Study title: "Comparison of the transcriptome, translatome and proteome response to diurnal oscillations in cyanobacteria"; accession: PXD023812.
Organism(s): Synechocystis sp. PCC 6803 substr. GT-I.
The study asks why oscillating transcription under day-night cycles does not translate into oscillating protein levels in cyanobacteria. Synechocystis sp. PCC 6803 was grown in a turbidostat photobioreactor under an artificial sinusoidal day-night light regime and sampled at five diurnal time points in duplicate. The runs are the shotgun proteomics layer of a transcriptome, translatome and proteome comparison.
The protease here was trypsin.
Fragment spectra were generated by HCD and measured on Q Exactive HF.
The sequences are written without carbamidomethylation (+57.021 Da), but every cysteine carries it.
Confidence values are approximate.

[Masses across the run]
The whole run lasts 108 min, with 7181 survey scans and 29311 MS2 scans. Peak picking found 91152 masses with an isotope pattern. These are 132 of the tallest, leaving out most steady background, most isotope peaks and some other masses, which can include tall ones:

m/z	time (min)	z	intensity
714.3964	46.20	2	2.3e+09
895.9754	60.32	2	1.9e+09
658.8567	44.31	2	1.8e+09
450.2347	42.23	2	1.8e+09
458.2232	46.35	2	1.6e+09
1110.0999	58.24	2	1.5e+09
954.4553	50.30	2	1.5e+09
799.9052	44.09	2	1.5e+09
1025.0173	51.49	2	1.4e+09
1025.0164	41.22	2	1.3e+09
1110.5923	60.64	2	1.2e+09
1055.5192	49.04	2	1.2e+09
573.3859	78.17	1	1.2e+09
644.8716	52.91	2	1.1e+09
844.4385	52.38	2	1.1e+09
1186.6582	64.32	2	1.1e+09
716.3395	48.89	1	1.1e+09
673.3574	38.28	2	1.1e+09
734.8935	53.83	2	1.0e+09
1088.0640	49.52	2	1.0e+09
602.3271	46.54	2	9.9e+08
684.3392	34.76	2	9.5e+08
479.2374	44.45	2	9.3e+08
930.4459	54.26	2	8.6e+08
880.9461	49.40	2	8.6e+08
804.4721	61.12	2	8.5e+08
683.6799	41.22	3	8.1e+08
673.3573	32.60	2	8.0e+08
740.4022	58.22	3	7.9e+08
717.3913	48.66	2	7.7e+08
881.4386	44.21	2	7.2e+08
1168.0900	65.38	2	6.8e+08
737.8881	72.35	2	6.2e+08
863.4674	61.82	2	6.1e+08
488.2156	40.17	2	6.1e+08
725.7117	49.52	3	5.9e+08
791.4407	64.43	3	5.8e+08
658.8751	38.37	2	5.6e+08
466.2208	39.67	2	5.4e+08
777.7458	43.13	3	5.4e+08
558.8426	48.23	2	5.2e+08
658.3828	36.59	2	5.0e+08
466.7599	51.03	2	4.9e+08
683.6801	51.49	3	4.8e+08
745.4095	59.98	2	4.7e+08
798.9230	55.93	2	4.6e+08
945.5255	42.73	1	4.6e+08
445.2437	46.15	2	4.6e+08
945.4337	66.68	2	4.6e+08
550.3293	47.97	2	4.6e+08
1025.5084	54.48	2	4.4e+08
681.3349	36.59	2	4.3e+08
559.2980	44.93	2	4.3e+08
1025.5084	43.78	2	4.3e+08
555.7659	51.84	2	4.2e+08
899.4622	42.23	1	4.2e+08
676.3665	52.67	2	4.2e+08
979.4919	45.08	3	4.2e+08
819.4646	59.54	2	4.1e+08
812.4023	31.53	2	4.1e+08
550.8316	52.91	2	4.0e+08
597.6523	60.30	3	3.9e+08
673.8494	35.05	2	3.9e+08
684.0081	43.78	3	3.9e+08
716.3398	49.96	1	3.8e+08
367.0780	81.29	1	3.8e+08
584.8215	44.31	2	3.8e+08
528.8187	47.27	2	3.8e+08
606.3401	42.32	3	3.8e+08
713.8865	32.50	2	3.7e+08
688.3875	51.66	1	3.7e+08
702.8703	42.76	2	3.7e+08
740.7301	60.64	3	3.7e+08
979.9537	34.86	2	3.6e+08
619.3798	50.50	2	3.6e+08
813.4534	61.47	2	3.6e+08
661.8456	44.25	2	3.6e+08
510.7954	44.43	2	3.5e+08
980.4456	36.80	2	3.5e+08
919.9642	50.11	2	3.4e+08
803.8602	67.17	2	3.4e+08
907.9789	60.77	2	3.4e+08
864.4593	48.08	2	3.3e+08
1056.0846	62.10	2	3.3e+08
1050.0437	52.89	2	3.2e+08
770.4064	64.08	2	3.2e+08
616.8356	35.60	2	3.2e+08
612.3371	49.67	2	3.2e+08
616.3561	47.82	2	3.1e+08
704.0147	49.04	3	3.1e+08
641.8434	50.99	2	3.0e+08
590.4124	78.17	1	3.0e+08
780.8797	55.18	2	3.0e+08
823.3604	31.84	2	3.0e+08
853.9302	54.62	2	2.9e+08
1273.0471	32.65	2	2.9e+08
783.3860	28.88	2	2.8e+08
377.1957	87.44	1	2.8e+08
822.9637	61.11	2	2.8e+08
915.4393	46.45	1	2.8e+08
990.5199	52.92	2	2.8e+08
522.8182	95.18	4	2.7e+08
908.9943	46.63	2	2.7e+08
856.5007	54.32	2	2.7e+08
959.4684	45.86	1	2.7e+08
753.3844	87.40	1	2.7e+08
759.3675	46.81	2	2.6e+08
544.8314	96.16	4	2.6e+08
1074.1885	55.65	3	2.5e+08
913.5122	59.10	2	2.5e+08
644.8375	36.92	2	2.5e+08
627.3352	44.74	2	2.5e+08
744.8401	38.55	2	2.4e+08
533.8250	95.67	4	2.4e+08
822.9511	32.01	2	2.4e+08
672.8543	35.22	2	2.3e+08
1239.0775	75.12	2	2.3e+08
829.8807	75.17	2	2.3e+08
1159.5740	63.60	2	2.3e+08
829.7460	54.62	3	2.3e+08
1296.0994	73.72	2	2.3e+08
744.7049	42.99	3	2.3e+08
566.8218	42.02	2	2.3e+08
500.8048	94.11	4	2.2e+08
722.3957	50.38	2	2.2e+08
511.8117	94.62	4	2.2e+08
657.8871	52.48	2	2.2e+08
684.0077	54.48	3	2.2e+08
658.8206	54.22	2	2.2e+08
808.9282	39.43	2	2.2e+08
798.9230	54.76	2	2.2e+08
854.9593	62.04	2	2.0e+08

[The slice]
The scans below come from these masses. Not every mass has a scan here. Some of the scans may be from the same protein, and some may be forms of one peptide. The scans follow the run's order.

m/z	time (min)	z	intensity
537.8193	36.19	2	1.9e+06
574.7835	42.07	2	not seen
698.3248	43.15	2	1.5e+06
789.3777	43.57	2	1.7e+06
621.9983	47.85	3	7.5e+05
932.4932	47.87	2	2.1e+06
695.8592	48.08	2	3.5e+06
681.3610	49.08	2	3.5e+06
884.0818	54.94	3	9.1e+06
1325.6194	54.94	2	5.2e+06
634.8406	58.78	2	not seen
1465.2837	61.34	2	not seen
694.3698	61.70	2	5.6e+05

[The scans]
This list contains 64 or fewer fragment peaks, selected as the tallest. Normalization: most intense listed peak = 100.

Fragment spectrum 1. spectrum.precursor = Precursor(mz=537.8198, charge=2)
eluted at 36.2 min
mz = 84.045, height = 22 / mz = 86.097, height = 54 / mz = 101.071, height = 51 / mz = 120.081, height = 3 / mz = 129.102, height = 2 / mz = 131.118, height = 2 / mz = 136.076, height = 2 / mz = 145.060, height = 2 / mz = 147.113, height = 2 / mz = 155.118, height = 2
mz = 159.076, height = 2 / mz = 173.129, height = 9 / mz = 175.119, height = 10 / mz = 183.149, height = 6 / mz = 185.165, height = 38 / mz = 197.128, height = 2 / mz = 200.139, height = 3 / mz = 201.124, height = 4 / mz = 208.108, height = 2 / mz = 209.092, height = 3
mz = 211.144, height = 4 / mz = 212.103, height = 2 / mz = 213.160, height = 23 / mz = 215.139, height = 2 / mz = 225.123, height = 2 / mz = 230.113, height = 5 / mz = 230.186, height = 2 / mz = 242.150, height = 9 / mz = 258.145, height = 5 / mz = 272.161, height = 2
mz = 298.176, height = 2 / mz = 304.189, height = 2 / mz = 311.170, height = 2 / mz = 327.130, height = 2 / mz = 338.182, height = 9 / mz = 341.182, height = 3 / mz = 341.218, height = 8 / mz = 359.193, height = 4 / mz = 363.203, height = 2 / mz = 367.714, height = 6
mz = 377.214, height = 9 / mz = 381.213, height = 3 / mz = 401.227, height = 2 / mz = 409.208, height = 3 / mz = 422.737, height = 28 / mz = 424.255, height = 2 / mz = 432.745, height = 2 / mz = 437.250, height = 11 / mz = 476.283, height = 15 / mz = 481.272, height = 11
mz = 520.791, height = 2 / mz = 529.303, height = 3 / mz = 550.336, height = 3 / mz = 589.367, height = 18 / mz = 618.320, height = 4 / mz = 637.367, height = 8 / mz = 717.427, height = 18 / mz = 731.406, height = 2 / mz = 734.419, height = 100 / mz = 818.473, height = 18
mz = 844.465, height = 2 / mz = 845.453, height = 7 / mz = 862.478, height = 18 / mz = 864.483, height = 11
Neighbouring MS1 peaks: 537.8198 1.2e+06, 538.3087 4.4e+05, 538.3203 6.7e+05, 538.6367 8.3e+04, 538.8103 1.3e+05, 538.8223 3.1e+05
Annotation:
175.12	y1+
338.18	y2+
437.25	y3+
550.34	y4+
637.37	y5+
734.42	y6+
367.71	y6++
862.48	y7+
213.16	b2+
341.22	b3+
844.47	y7-H2O+
845.45	y7-NH3+
422.74	y7-H2O++
185.17	a2+
529.30	parent-NH3++
173.13	int(SI-CO)
201.12	int(SI)
242.15	int(LQ)
298.18	int(PSI)
84.05	immonium Q-NH3
86.10	immonium L/I
101.07	immonium Q
136.08	immonium Y
Best match: VLQPSIVYR
Probability correct: 99%

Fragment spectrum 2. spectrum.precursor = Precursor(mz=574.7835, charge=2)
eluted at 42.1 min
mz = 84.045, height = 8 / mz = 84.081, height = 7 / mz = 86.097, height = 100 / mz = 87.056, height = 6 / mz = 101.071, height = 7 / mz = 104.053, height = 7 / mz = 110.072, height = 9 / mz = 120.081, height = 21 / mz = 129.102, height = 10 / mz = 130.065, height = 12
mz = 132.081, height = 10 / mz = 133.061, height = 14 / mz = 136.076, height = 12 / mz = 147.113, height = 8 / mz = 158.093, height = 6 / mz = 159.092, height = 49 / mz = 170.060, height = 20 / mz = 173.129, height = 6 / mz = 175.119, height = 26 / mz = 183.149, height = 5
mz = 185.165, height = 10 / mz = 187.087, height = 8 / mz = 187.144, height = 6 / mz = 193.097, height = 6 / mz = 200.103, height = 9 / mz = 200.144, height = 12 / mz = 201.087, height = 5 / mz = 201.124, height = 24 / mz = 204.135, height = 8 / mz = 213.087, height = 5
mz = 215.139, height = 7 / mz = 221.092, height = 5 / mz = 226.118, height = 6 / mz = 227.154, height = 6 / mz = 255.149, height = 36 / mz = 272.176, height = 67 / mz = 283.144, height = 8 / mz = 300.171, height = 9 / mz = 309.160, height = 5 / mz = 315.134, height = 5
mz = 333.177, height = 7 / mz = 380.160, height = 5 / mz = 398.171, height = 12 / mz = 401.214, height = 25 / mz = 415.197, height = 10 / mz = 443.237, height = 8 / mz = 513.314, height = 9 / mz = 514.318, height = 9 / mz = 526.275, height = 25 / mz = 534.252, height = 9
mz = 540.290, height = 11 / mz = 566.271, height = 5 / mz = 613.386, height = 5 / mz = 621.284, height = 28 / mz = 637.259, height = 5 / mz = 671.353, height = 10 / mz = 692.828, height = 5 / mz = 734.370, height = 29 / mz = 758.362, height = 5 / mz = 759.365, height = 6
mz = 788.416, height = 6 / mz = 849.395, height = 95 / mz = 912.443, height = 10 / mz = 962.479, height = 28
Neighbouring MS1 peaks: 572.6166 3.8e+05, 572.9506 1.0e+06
Annotation:
175.12	y1+
534.25	y4+
621.28	y5+
734.37	y6+
849.40	y7+
962.48	y8+
300.17	b2+
415.20	b3+
158.09	y1-NH3+
272.18	a2+
566.27	parent-NH3++
173.13	int(LS-CO)
201.12	int(LS)
84.05	immonium E-H2O
86.10	immonium L/I
159.09	immonium W
Best match: WLDLSTEER
Probability correct: 99%

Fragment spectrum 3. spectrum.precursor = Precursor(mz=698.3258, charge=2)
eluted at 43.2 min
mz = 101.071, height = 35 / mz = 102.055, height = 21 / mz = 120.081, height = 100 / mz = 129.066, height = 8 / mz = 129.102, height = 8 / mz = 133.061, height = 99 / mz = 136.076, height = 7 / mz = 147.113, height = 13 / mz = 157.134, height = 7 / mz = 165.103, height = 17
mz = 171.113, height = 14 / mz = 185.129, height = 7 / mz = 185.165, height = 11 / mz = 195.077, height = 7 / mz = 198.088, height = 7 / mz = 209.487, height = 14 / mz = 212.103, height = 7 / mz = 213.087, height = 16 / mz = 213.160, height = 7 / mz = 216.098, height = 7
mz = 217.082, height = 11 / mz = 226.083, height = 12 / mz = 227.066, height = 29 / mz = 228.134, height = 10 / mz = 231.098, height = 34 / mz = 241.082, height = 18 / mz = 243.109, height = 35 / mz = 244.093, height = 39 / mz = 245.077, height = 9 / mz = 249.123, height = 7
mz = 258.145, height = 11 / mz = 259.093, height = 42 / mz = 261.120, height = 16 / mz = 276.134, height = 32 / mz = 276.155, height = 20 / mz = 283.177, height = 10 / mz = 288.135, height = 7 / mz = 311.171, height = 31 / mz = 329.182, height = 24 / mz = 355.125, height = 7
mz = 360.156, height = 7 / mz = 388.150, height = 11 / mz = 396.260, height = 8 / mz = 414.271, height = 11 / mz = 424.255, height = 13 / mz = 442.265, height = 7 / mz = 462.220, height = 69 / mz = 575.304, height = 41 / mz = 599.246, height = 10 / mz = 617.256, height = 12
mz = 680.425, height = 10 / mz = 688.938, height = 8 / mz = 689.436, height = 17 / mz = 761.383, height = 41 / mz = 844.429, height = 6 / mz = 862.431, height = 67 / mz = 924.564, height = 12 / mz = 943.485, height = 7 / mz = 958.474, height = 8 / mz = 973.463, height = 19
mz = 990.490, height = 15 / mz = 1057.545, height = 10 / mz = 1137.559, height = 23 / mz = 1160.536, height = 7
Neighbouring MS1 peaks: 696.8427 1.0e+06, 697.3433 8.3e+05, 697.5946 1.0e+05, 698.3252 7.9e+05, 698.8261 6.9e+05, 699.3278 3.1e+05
Annotation:
147.11	y1+
276.16	y2+
462.22	y4+
575.30	y5+
761.38	y6+
862.43	y7+
990.49	y8+
1137.56	y9+
259.09	b2+
129.10	y1-H2O+
258.15	y2-H2O+
844.43	y7-H2O+
973.46	y8-NH3+
241.08	b2-H2O+
388.15	b3-H2O+
617.26	b5-H2O+
102.06	a1+
231.10	a2+
171.11	int(IG)
276.13	int(FQ)
288.14	int(TW)
101.07	immonium Q
120.08	immonium F
Best match: EEFQTWIGEEK
Probability correct: 99%

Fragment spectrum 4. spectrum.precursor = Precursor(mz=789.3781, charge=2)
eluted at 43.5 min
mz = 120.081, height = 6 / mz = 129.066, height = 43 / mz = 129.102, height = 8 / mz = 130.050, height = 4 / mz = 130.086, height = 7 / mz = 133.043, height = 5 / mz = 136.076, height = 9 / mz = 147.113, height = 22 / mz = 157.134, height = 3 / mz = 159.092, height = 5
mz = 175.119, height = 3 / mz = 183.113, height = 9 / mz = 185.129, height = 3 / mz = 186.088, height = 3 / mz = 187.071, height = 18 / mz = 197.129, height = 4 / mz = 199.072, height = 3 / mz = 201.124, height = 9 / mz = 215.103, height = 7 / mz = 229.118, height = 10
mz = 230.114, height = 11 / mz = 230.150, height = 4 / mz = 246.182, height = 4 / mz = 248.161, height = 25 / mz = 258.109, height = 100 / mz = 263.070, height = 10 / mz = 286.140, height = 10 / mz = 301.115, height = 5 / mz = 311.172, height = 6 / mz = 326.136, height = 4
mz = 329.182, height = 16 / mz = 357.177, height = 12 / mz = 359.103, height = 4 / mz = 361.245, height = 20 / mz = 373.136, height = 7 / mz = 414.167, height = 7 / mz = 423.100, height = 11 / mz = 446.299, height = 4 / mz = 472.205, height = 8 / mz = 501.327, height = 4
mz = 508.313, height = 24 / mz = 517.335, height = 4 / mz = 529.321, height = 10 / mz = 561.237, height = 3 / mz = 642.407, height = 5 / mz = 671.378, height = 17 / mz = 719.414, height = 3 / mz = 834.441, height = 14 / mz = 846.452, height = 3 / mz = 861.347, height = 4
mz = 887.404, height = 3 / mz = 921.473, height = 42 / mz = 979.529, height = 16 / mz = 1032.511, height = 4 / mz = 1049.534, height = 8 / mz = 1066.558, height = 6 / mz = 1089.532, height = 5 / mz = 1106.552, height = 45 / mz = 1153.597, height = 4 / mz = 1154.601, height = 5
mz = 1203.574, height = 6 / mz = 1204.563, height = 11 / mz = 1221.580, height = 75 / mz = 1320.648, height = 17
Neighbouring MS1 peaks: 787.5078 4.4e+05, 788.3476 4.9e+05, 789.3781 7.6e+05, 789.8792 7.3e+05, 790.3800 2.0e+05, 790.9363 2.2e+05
Annotation:
147.11	y1+
248.16	y2+
361.25	y3+
508.31	y4+
671.38	y5+
834.44	y6+
921.47	y7+
1049.53	y8+
1106.55	y9+
1221.58	y10+
1320.65	y11+
129.07	b2+
258.11	b3+
357.18	b4+
472.21	b5+
129.10	y1-H2O+
130.09	y1-NH3+
230.15	y2-H2O+
1032.51	y8-NH3+
1089.53	y9-NH3+
1203.57	y10-H2O+
1204.56	y10-NH3+
230.11	a3+
329.18	a4+
186.09	int(GQ)
187.07	int(GE)
201.12	int(EV-CO)
215.10	int(VD)
229.12	int(EV)
286.14	int(GEV)
301.12	int(DGQ)
414.17	int(SYY)
561.24	int(SYYF)
120.08	immonium F
136.08	immonium Y
Best match: AGEVDGQSYYFLTK
Probability correct: 99%

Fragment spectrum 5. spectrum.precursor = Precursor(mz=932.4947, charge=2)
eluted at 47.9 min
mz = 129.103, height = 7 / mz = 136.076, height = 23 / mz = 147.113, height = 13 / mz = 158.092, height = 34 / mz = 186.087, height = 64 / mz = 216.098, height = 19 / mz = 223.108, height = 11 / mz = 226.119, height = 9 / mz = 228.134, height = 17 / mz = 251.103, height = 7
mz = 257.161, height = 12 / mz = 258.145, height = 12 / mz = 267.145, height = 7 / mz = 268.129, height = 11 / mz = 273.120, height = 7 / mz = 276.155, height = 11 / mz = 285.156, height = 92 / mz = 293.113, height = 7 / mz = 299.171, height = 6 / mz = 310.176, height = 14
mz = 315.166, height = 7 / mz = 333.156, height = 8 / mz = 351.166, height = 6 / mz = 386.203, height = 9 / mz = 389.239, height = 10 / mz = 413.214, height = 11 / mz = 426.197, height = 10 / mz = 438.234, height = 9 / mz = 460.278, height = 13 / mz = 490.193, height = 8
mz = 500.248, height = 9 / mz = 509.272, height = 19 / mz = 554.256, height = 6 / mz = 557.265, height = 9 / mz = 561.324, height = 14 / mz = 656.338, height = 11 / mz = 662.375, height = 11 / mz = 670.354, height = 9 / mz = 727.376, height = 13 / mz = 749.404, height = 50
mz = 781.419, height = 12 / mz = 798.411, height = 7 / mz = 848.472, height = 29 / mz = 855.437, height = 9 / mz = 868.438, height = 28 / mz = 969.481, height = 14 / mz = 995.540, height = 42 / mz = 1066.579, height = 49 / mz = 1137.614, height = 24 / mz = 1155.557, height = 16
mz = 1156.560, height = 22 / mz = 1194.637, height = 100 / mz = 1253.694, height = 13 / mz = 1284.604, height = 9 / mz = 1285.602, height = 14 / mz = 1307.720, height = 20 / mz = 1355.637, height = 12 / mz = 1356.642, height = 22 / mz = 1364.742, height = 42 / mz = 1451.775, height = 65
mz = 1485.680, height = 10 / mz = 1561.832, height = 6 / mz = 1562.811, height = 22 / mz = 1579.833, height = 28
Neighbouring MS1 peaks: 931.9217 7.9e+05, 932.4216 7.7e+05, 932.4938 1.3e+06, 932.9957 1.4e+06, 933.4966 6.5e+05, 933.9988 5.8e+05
Annotation:
147.11	y1+
276.16	y2+
389.24	y3+
460.28	y4+
561.32	y5+
662.38	y6+
749.40	y7+
848.47	y8+
995.54	y9+
1066.58	y10+
1137.61	y11+
1194.64	y12+
1307.72	y13+
1364.74	y14+
1451.78	y15+
1579.83	y16+
186.09	b2+
285.16	b3+
413.21	b4+
500.25	b5+
557.27	b6+
670.35	b7+
727.38	b8+
798.41	b9+
129.10	y1-H2O+
258.15	y2-H2O+
1561.83	y16-H2O+
1562.81	y16-NH3+
781.42	y16-H2O++
267.15	b3-H2O+
268.13	b3-NH3+
158.09	a2+
257.16	a3+
228.13	int(VQ)
273.12	int(QSG)
299.17	int(AVQ)
315.17	int(VQS)
386.20	int(AVQS)
Best match: NAVQSGLGAAFVSTTAIEK
Probability correct: 99%
Another precursor seems to contribute: GASYEAEWNQAFAQYK (2+, m/z 931.92): b3+ 216.10, y2+ 310.18, y3+ 438.23, y4+ 509.27, y5+ 656.34, y7+ 855.44, y8+ 969.48, y9+ 1155.56, y10+ 1284.60, y11+ 1355.64

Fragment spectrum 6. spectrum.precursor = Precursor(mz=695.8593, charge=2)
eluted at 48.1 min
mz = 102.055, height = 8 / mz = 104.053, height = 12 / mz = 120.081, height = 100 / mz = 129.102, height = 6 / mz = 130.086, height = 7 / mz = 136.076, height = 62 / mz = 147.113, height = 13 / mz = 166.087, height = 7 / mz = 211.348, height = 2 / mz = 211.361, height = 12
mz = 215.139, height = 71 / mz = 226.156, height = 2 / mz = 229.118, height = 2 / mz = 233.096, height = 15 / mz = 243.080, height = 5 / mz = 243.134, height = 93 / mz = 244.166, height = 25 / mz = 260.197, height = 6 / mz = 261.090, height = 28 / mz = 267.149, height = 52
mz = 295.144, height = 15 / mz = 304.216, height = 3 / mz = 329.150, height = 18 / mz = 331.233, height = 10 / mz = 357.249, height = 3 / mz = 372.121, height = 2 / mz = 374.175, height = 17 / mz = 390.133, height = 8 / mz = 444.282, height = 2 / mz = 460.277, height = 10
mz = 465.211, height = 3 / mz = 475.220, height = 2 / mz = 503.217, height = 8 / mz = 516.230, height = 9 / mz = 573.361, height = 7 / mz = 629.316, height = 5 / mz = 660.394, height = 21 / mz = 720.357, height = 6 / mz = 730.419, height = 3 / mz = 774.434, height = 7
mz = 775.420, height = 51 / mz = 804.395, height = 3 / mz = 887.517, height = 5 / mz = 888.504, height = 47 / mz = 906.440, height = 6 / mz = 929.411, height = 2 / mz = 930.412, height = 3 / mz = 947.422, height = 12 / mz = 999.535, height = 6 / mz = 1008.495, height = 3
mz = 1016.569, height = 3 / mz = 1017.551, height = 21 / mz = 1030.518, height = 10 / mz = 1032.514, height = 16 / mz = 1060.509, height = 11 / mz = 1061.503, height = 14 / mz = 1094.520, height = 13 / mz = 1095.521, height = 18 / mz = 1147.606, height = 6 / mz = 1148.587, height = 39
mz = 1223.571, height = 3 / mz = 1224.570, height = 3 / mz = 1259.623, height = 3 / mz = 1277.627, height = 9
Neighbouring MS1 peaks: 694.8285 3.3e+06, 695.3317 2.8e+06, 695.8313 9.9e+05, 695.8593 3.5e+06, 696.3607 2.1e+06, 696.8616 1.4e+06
Annotation:
147.11	y1+
260.20	y2+
331.23	y3+
460.28	y4+
573.36	y5+
660.39	y6+
775.42	y7+
888.50	y8+
1017.55	y9+
1148.59	y10+
1277.63	y11+
243.13	b2+
374.18	b3+
503.22	b4+
129.10	y1-H2O+
130.09	y1-NH3+
999.54	y9-H2O+
1259.62	y11-H2O+
215.14	a2+
475.22	a4+
229.12	int(LN[Deamidated])
233.10	int(EM-CO)
243.08	int(EM-H2O)
261.09	int(EM)
372.12	int(EME-H2O)
390.13	int(EME)
102.06	immonium E
104.05	immonium M
Best match: IEMELN[Deamidated]SIEAIK
Probability correct: 99%

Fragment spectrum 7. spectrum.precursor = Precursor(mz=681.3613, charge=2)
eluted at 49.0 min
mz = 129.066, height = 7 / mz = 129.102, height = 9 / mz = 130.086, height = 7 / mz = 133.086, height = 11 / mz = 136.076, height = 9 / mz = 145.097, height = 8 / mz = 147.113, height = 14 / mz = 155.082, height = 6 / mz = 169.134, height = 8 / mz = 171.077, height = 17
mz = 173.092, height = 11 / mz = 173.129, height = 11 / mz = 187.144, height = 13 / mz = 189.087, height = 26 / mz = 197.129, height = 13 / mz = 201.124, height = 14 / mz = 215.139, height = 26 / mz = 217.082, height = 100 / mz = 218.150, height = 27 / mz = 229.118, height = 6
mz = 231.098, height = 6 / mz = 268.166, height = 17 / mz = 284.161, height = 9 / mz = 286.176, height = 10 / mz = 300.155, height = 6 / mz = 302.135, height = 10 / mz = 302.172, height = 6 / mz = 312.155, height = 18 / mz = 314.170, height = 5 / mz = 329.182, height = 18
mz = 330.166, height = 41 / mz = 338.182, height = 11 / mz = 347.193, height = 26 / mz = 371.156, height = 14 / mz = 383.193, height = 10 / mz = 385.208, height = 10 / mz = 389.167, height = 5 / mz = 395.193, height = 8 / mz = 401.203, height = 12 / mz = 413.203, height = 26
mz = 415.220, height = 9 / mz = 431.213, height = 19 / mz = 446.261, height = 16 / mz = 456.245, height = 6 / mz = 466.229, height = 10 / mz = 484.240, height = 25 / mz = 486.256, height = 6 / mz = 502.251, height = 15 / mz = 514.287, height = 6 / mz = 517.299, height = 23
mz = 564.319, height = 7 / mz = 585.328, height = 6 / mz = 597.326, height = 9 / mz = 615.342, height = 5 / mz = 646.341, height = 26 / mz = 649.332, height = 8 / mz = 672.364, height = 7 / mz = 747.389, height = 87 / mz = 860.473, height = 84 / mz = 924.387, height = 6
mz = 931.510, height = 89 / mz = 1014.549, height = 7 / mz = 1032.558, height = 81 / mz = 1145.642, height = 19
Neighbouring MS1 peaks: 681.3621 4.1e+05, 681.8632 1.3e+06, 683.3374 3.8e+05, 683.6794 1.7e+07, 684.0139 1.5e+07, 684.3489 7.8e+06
Annotation:
147.11	y1+
218.15	y2+
347.19	y3+
446.26	y4+
517.30	y5+
646.34	y6+
747.39	y7+
860.47	y8+
931.51	y9+
1032.56	y10+
1145.64	y11+
217.08	b2+
330.17	b3+
431.21	b4+
502.25	b5+
129.10	y1-H2O+
130.09	y1-NH3+
201.12	y2-NH3+
329.18	y3-H2O+
1014.55	y10-H2O+
564.32	y11-H2O++
312.16	b3-H2O+
413.20	b4-H2O+
484.24	b5-H2O+
597.33	b6-H2O+
189.09	a2+
302.17	a3+
145.10	int(TA-CO)
155.08	int(TA-H2O)
173.09	int(TA)
187.14	int(LT-CO)
197.13	int(LT-H2O)
215.14	int(LT)
229.12	int(DL)
231.10	int(TE)
268.17	int(LTA-H2O)
286.18	int(LTA)
300.16	int(EAV)
302.14	int(TEA)
401.20	int(DLTA)
415.22	int(ALTE)
Best match: TDLTALTEAVEAK
Probability correct: 99%

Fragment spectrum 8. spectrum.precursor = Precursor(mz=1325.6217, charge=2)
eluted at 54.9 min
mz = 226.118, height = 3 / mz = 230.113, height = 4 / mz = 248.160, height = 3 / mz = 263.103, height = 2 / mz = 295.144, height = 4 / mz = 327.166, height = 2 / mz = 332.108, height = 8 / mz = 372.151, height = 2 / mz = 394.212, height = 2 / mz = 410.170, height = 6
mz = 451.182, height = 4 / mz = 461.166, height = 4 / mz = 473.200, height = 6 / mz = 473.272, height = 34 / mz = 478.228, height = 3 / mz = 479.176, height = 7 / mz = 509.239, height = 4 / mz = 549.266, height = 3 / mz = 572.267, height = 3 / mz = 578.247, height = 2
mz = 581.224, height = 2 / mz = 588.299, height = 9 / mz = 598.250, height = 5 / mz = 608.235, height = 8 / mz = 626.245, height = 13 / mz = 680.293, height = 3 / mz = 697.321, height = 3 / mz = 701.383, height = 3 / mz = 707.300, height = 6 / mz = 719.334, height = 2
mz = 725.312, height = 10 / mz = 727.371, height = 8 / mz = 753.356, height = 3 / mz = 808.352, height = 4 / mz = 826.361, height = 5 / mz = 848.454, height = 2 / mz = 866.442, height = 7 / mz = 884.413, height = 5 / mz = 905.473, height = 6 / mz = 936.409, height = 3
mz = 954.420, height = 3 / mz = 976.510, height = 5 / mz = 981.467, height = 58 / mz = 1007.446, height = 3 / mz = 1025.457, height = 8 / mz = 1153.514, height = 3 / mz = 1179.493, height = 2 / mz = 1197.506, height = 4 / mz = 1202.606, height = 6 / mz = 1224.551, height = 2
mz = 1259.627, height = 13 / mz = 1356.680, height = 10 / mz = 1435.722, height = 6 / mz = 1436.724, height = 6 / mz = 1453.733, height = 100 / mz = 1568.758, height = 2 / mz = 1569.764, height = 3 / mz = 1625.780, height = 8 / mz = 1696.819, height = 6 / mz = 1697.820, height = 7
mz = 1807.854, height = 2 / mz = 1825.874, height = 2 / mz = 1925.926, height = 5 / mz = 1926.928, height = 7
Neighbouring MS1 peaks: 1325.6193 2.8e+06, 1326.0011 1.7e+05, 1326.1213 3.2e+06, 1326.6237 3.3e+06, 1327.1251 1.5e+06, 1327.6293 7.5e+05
Annotation:
248.16	y2+
473.27	y4+
588.30	y5+
701.38	y6+
848.45	y7+
905.47	y8+
976.51	y9+
1202.61	y11+
1259.63	y12+
1356.68	y13+
1453.73	y14+
727.37	y14++
1568.76	y15+
1625.78	y16+
1696.82	y17+
1925.93	y19+
332.11	b3+
479.18	b4+
626.25	b5+
725.31	b6+
826.36	b7+
954.42	b8+
1025.46	b9+
1197.51	b11+
1435.72	y14-H2O+
1807.85	y18-NH3+
461.17	b4-H2O+
608.24	b5-H2O+
707.30	b6-H2O+
808.35	b7-H2O+
936.41	b8-H2O+
1007.45	b9-H2O+
1179.49	b11-H2O+
451.18	a4+
598.25	a5+
697.32	a6+
226.12	int(PQ)
230.11	int(TQ)
263.10	int(DF)
295.14	int(FF)
327.17	int(PQT)
372.15	int(QAGD)
394.21	int(FFV)
410.17	int(DFF)
478.23	int(PPGPE)
509.24	int(DFFV)
549.27	int(PPGPEA)
1436.72	y14-H2O+ 13C
1569.76	y15+ 13C
1697.82	y17+ 13C
1926.93	y19+ 13C
Best match: SEDFFVTQAGDPPGPEAGFIDPQTK
Probability correct: 99%

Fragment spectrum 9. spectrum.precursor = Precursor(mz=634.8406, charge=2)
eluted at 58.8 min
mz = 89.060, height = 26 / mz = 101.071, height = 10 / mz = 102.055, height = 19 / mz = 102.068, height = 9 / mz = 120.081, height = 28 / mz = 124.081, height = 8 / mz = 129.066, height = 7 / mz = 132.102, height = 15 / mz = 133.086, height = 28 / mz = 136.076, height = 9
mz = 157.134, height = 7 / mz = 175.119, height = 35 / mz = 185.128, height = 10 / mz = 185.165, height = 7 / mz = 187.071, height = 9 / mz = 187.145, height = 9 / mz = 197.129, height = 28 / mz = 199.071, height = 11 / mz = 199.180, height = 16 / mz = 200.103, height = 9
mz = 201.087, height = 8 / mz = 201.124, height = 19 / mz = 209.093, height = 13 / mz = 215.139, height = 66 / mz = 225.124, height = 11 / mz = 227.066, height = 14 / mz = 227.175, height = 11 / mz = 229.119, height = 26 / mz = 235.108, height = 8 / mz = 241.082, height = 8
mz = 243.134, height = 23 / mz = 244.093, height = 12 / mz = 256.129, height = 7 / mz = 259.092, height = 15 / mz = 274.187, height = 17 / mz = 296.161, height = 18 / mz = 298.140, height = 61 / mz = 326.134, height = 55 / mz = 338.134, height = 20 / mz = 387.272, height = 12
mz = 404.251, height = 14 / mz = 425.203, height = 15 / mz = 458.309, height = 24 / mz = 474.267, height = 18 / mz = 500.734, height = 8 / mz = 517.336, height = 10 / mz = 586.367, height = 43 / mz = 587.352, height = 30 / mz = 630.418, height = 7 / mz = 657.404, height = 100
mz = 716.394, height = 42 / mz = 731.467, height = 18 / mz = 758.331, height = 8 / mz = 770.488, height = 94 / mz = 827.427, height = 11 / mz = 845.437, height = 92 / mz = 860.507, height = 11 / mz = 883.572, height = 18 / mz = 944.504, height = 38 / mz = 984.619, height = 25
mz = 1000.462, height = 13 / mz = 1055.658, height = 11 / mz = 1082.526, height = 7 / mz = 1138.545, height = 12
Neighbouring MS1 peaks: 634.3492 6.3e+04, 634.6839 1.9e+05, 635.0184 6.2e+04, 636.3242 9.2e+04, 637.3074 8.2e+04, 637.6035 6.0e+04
Annotation:
404.25	y4+
517.34	y5+
630.42	y6+
731.47	y7+
860.51	y8+
209.09	b2+
338.13	b3+
101.07	immonium Q
102.06	immonium E
Best match: [Gln->pyro-Glu]-QPEAETLLGSIK
Probability correct: 90%
Another precursor seems to contribute: EIAGDGTTTATIIAQALVR (3+, m/z 634.35): y1+ 175.12, b2+ 243.13, y2+ 274.19, y3+ 387.27, y4+ 458.31, y5+ 586.37, y6+ 657.40, y7+ 770.49, y8+ 883.57, y9+ 984.62, y10+ 1055.66

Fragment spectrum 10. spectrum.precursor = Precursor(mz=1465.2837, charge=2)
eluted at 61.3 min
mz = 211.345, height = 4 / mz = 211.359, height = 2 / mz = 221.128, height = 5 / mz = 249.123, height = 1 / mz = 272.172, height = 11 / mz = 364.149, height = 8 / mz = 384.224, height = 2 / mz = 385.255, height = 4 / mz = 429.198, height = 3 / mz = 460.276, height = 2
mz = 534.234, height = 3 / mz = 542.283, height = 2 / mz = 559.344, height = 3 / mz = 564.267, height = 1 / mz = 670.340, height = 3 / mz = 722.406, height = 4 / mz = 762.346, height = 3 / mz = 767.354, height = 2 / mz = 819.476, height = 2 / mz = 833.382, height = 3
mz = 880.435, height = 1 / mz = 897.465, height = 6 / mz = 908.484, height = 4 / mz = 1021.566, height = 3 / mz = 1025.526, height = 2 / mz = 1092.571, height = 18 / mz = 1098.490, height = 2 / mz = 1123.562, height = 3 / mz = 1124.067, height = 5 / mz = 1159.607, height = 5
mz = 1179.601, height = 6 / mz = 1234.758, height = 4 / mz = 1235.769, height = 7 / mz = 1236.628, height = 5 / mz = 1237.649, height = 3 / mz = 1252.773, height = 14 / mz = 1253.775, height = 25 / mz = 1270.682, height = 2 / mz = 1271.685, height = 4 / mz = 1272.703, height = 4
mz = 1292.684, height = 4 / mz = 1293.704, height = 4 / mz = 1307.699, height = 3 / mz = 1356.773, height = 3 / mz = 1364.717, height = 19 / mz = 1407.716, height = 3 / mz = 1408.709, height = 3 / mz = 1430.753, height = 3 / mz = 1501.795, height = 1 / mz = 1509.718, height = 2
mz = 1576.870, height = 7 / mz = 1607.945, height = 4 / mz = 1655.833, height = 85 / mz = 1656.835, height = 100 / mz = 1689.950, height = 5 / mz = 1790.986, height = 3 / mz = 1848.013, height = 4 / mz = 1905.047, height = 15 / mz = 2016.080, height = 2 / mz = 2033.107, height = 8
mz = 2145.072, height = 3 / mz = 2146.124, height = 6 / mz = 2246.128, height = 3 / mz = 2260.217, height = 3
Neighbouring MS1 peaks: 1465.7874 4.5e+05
Annotation:
272.17	y2+
385.26	y3+
819.48	y7+
1021.57	y9+
1307.70	y12+
1364.72	y13+
1576.87	y15+
1689.95	y16+
1790.99	y17+
1848.01	y18+
1905.05	y19+
2033.11	y20+
2260.22	y22+
429.20	b4+
542.28	b5+
670.34	b6+
897.47	b8+
1025.53	b9+
2016.08	y20-NH3+
767.35	b7-NH3+
880.44	b8-NH3+
Best match: AIEDLQNLQGGTLIVGASQTTGTYLLPR
Probability correct: 99%

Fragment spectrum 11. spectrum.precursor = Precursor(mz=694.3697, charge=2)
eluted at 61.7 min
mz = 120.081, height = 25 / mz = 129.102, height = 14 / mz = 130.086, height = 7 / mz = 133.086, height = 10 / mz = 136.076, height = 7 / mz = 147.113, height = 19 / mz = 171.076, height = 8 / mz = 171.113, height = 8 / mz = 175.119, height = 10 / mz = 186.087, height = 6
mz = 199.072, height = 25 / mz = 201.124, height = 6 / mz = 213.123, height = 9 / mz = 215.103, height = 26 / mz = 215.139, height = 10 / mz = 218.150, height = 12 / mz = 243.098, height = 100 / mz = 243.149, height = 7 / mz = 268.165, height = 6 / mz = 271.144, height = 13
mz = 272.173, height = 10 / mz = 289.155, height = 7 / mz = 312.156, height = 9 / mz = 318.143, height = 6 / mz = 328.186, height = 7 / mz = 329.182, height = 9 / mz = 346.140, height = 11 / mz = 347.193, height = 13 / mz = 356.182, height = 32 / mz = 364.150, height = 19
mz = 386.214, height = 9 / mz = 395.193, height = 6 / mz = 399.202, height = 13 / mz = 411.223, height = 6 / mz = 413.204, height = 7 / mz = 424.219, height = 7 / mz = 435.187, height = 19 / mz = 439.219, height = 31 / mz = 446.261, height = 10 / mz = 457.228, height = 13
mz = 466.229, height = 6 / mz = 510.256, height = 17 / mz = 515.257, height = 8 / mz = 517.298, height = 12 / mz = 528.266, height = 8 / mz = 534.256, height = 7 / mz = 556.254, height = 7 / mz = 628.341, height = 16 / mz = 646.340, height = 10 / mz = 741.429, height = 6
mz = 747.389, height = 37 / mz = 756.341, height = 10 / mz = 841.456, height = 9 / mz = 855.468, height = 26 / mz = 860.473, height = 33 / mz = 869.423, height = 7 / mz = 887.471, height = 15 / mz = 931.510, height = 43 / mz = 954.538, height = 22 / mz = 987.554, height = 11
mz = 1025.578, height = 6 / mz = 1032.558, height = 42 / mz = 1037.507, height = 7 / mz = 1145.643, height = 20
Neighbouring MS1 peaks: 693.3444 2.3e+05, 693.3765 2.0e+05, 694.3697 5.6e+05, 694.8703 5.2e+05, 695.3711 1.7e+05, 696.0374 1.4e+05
Against scan 7, this peptide measures about 26.02 Da heavier. The peaks in common include scan 7's y4+, y5+, y6+, y7+, y8+, y9+, y10+ and y11+. Shifted by that mass: scan 7's b2+ to 243.10, b3+ to 356.18, b4+ to 457.23, b5+ to 528.27.
Annotation:
147.11	y1+
218.15	y2+
347.19	y3+
446.26	y4+
517.30	y5+
646.34	y6+
747.39	y7+
860.47	y8+
931.51	y9+
1032.56	y10+
1145.64	y11+
243.10	b2+
356.18	b3+
457.23	b4+
528.27	b5+
129.10	y1-H2O+
130.09	y1-NH3+
201.12	y2-NH3+
329.18	y3-H2O+
439.22	b4-H2O+
510.26	b5-H2O+
215.10	a2+
328.19	a3+
171.11	int(AV)
215.14	int(LT)
Best match: [Delta:H(2)C(2)]-TDLTALTEAVEAK
Probability correct: 85%
Alternatives: something else (15%)

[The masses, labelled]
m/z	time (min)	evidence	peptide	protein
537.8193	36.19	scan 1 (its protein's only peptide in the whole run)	VLQPSIVYR	Sll0022 protein (Q55659) (rests on one peptide)
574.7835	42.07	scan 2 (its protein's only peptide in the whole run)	WLDLSTEER	Slr0885 protein (P73570) (rests on one peptide)
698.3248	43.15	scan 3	EEFQTWIGEEK	gmk
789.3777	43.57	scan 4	AGEVDGQSYYFLTK	gmk
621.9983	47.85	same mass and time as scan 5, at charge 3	NAVQSGLGAAFVSTTAIEK	rbcR
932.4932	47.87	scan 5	NAVQSGLGAAFVSTTAIEK	rbcR
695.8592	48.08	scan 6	IEMELN[Deamidated]SIEAIK	rbcR
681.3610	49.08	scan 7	TDLTALTEAVEAK	sll0408
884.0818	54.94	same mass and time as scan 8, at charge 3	SEDFFVTQAGDPPGPEAGFIDPQTK	sll0408
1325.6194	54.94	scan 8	SEDFFVTQAGDPPGPEAGFIDPQTK	sll0408
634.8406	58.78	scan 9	[Gln->pyro-Glu]-QPEAETLLGSIK	sll0408
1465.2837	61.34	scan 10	AIEDLQNLQGGTLIVGASQTTGTYLLPR	rbcR
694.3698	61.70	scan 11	[Delta:H(2)C(2)]-TDLTALTEAVEAK	sll0408

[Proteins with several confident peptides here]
- Scans 3 and 4: 2 peptides of Guanylate kinase (gmk, P72648). These scans cover residues 50-74 of its 191 residues.
- Scans 5, 6 and 10: 3 peptides of Probable RuBisCO transcriptional regulator (rbcR, P73123). These scans cover residues 86-113 and 228-258 of its 345 residues.
- Scans 7, 8, 9 and 11: 3 peptides of Putative thylakoid lumen peptidyl-prolyl cis-trans isomerase sll0408 (sll0408, Q55118). These scans cover residues 123-147 and 236-260 of its 379 residues.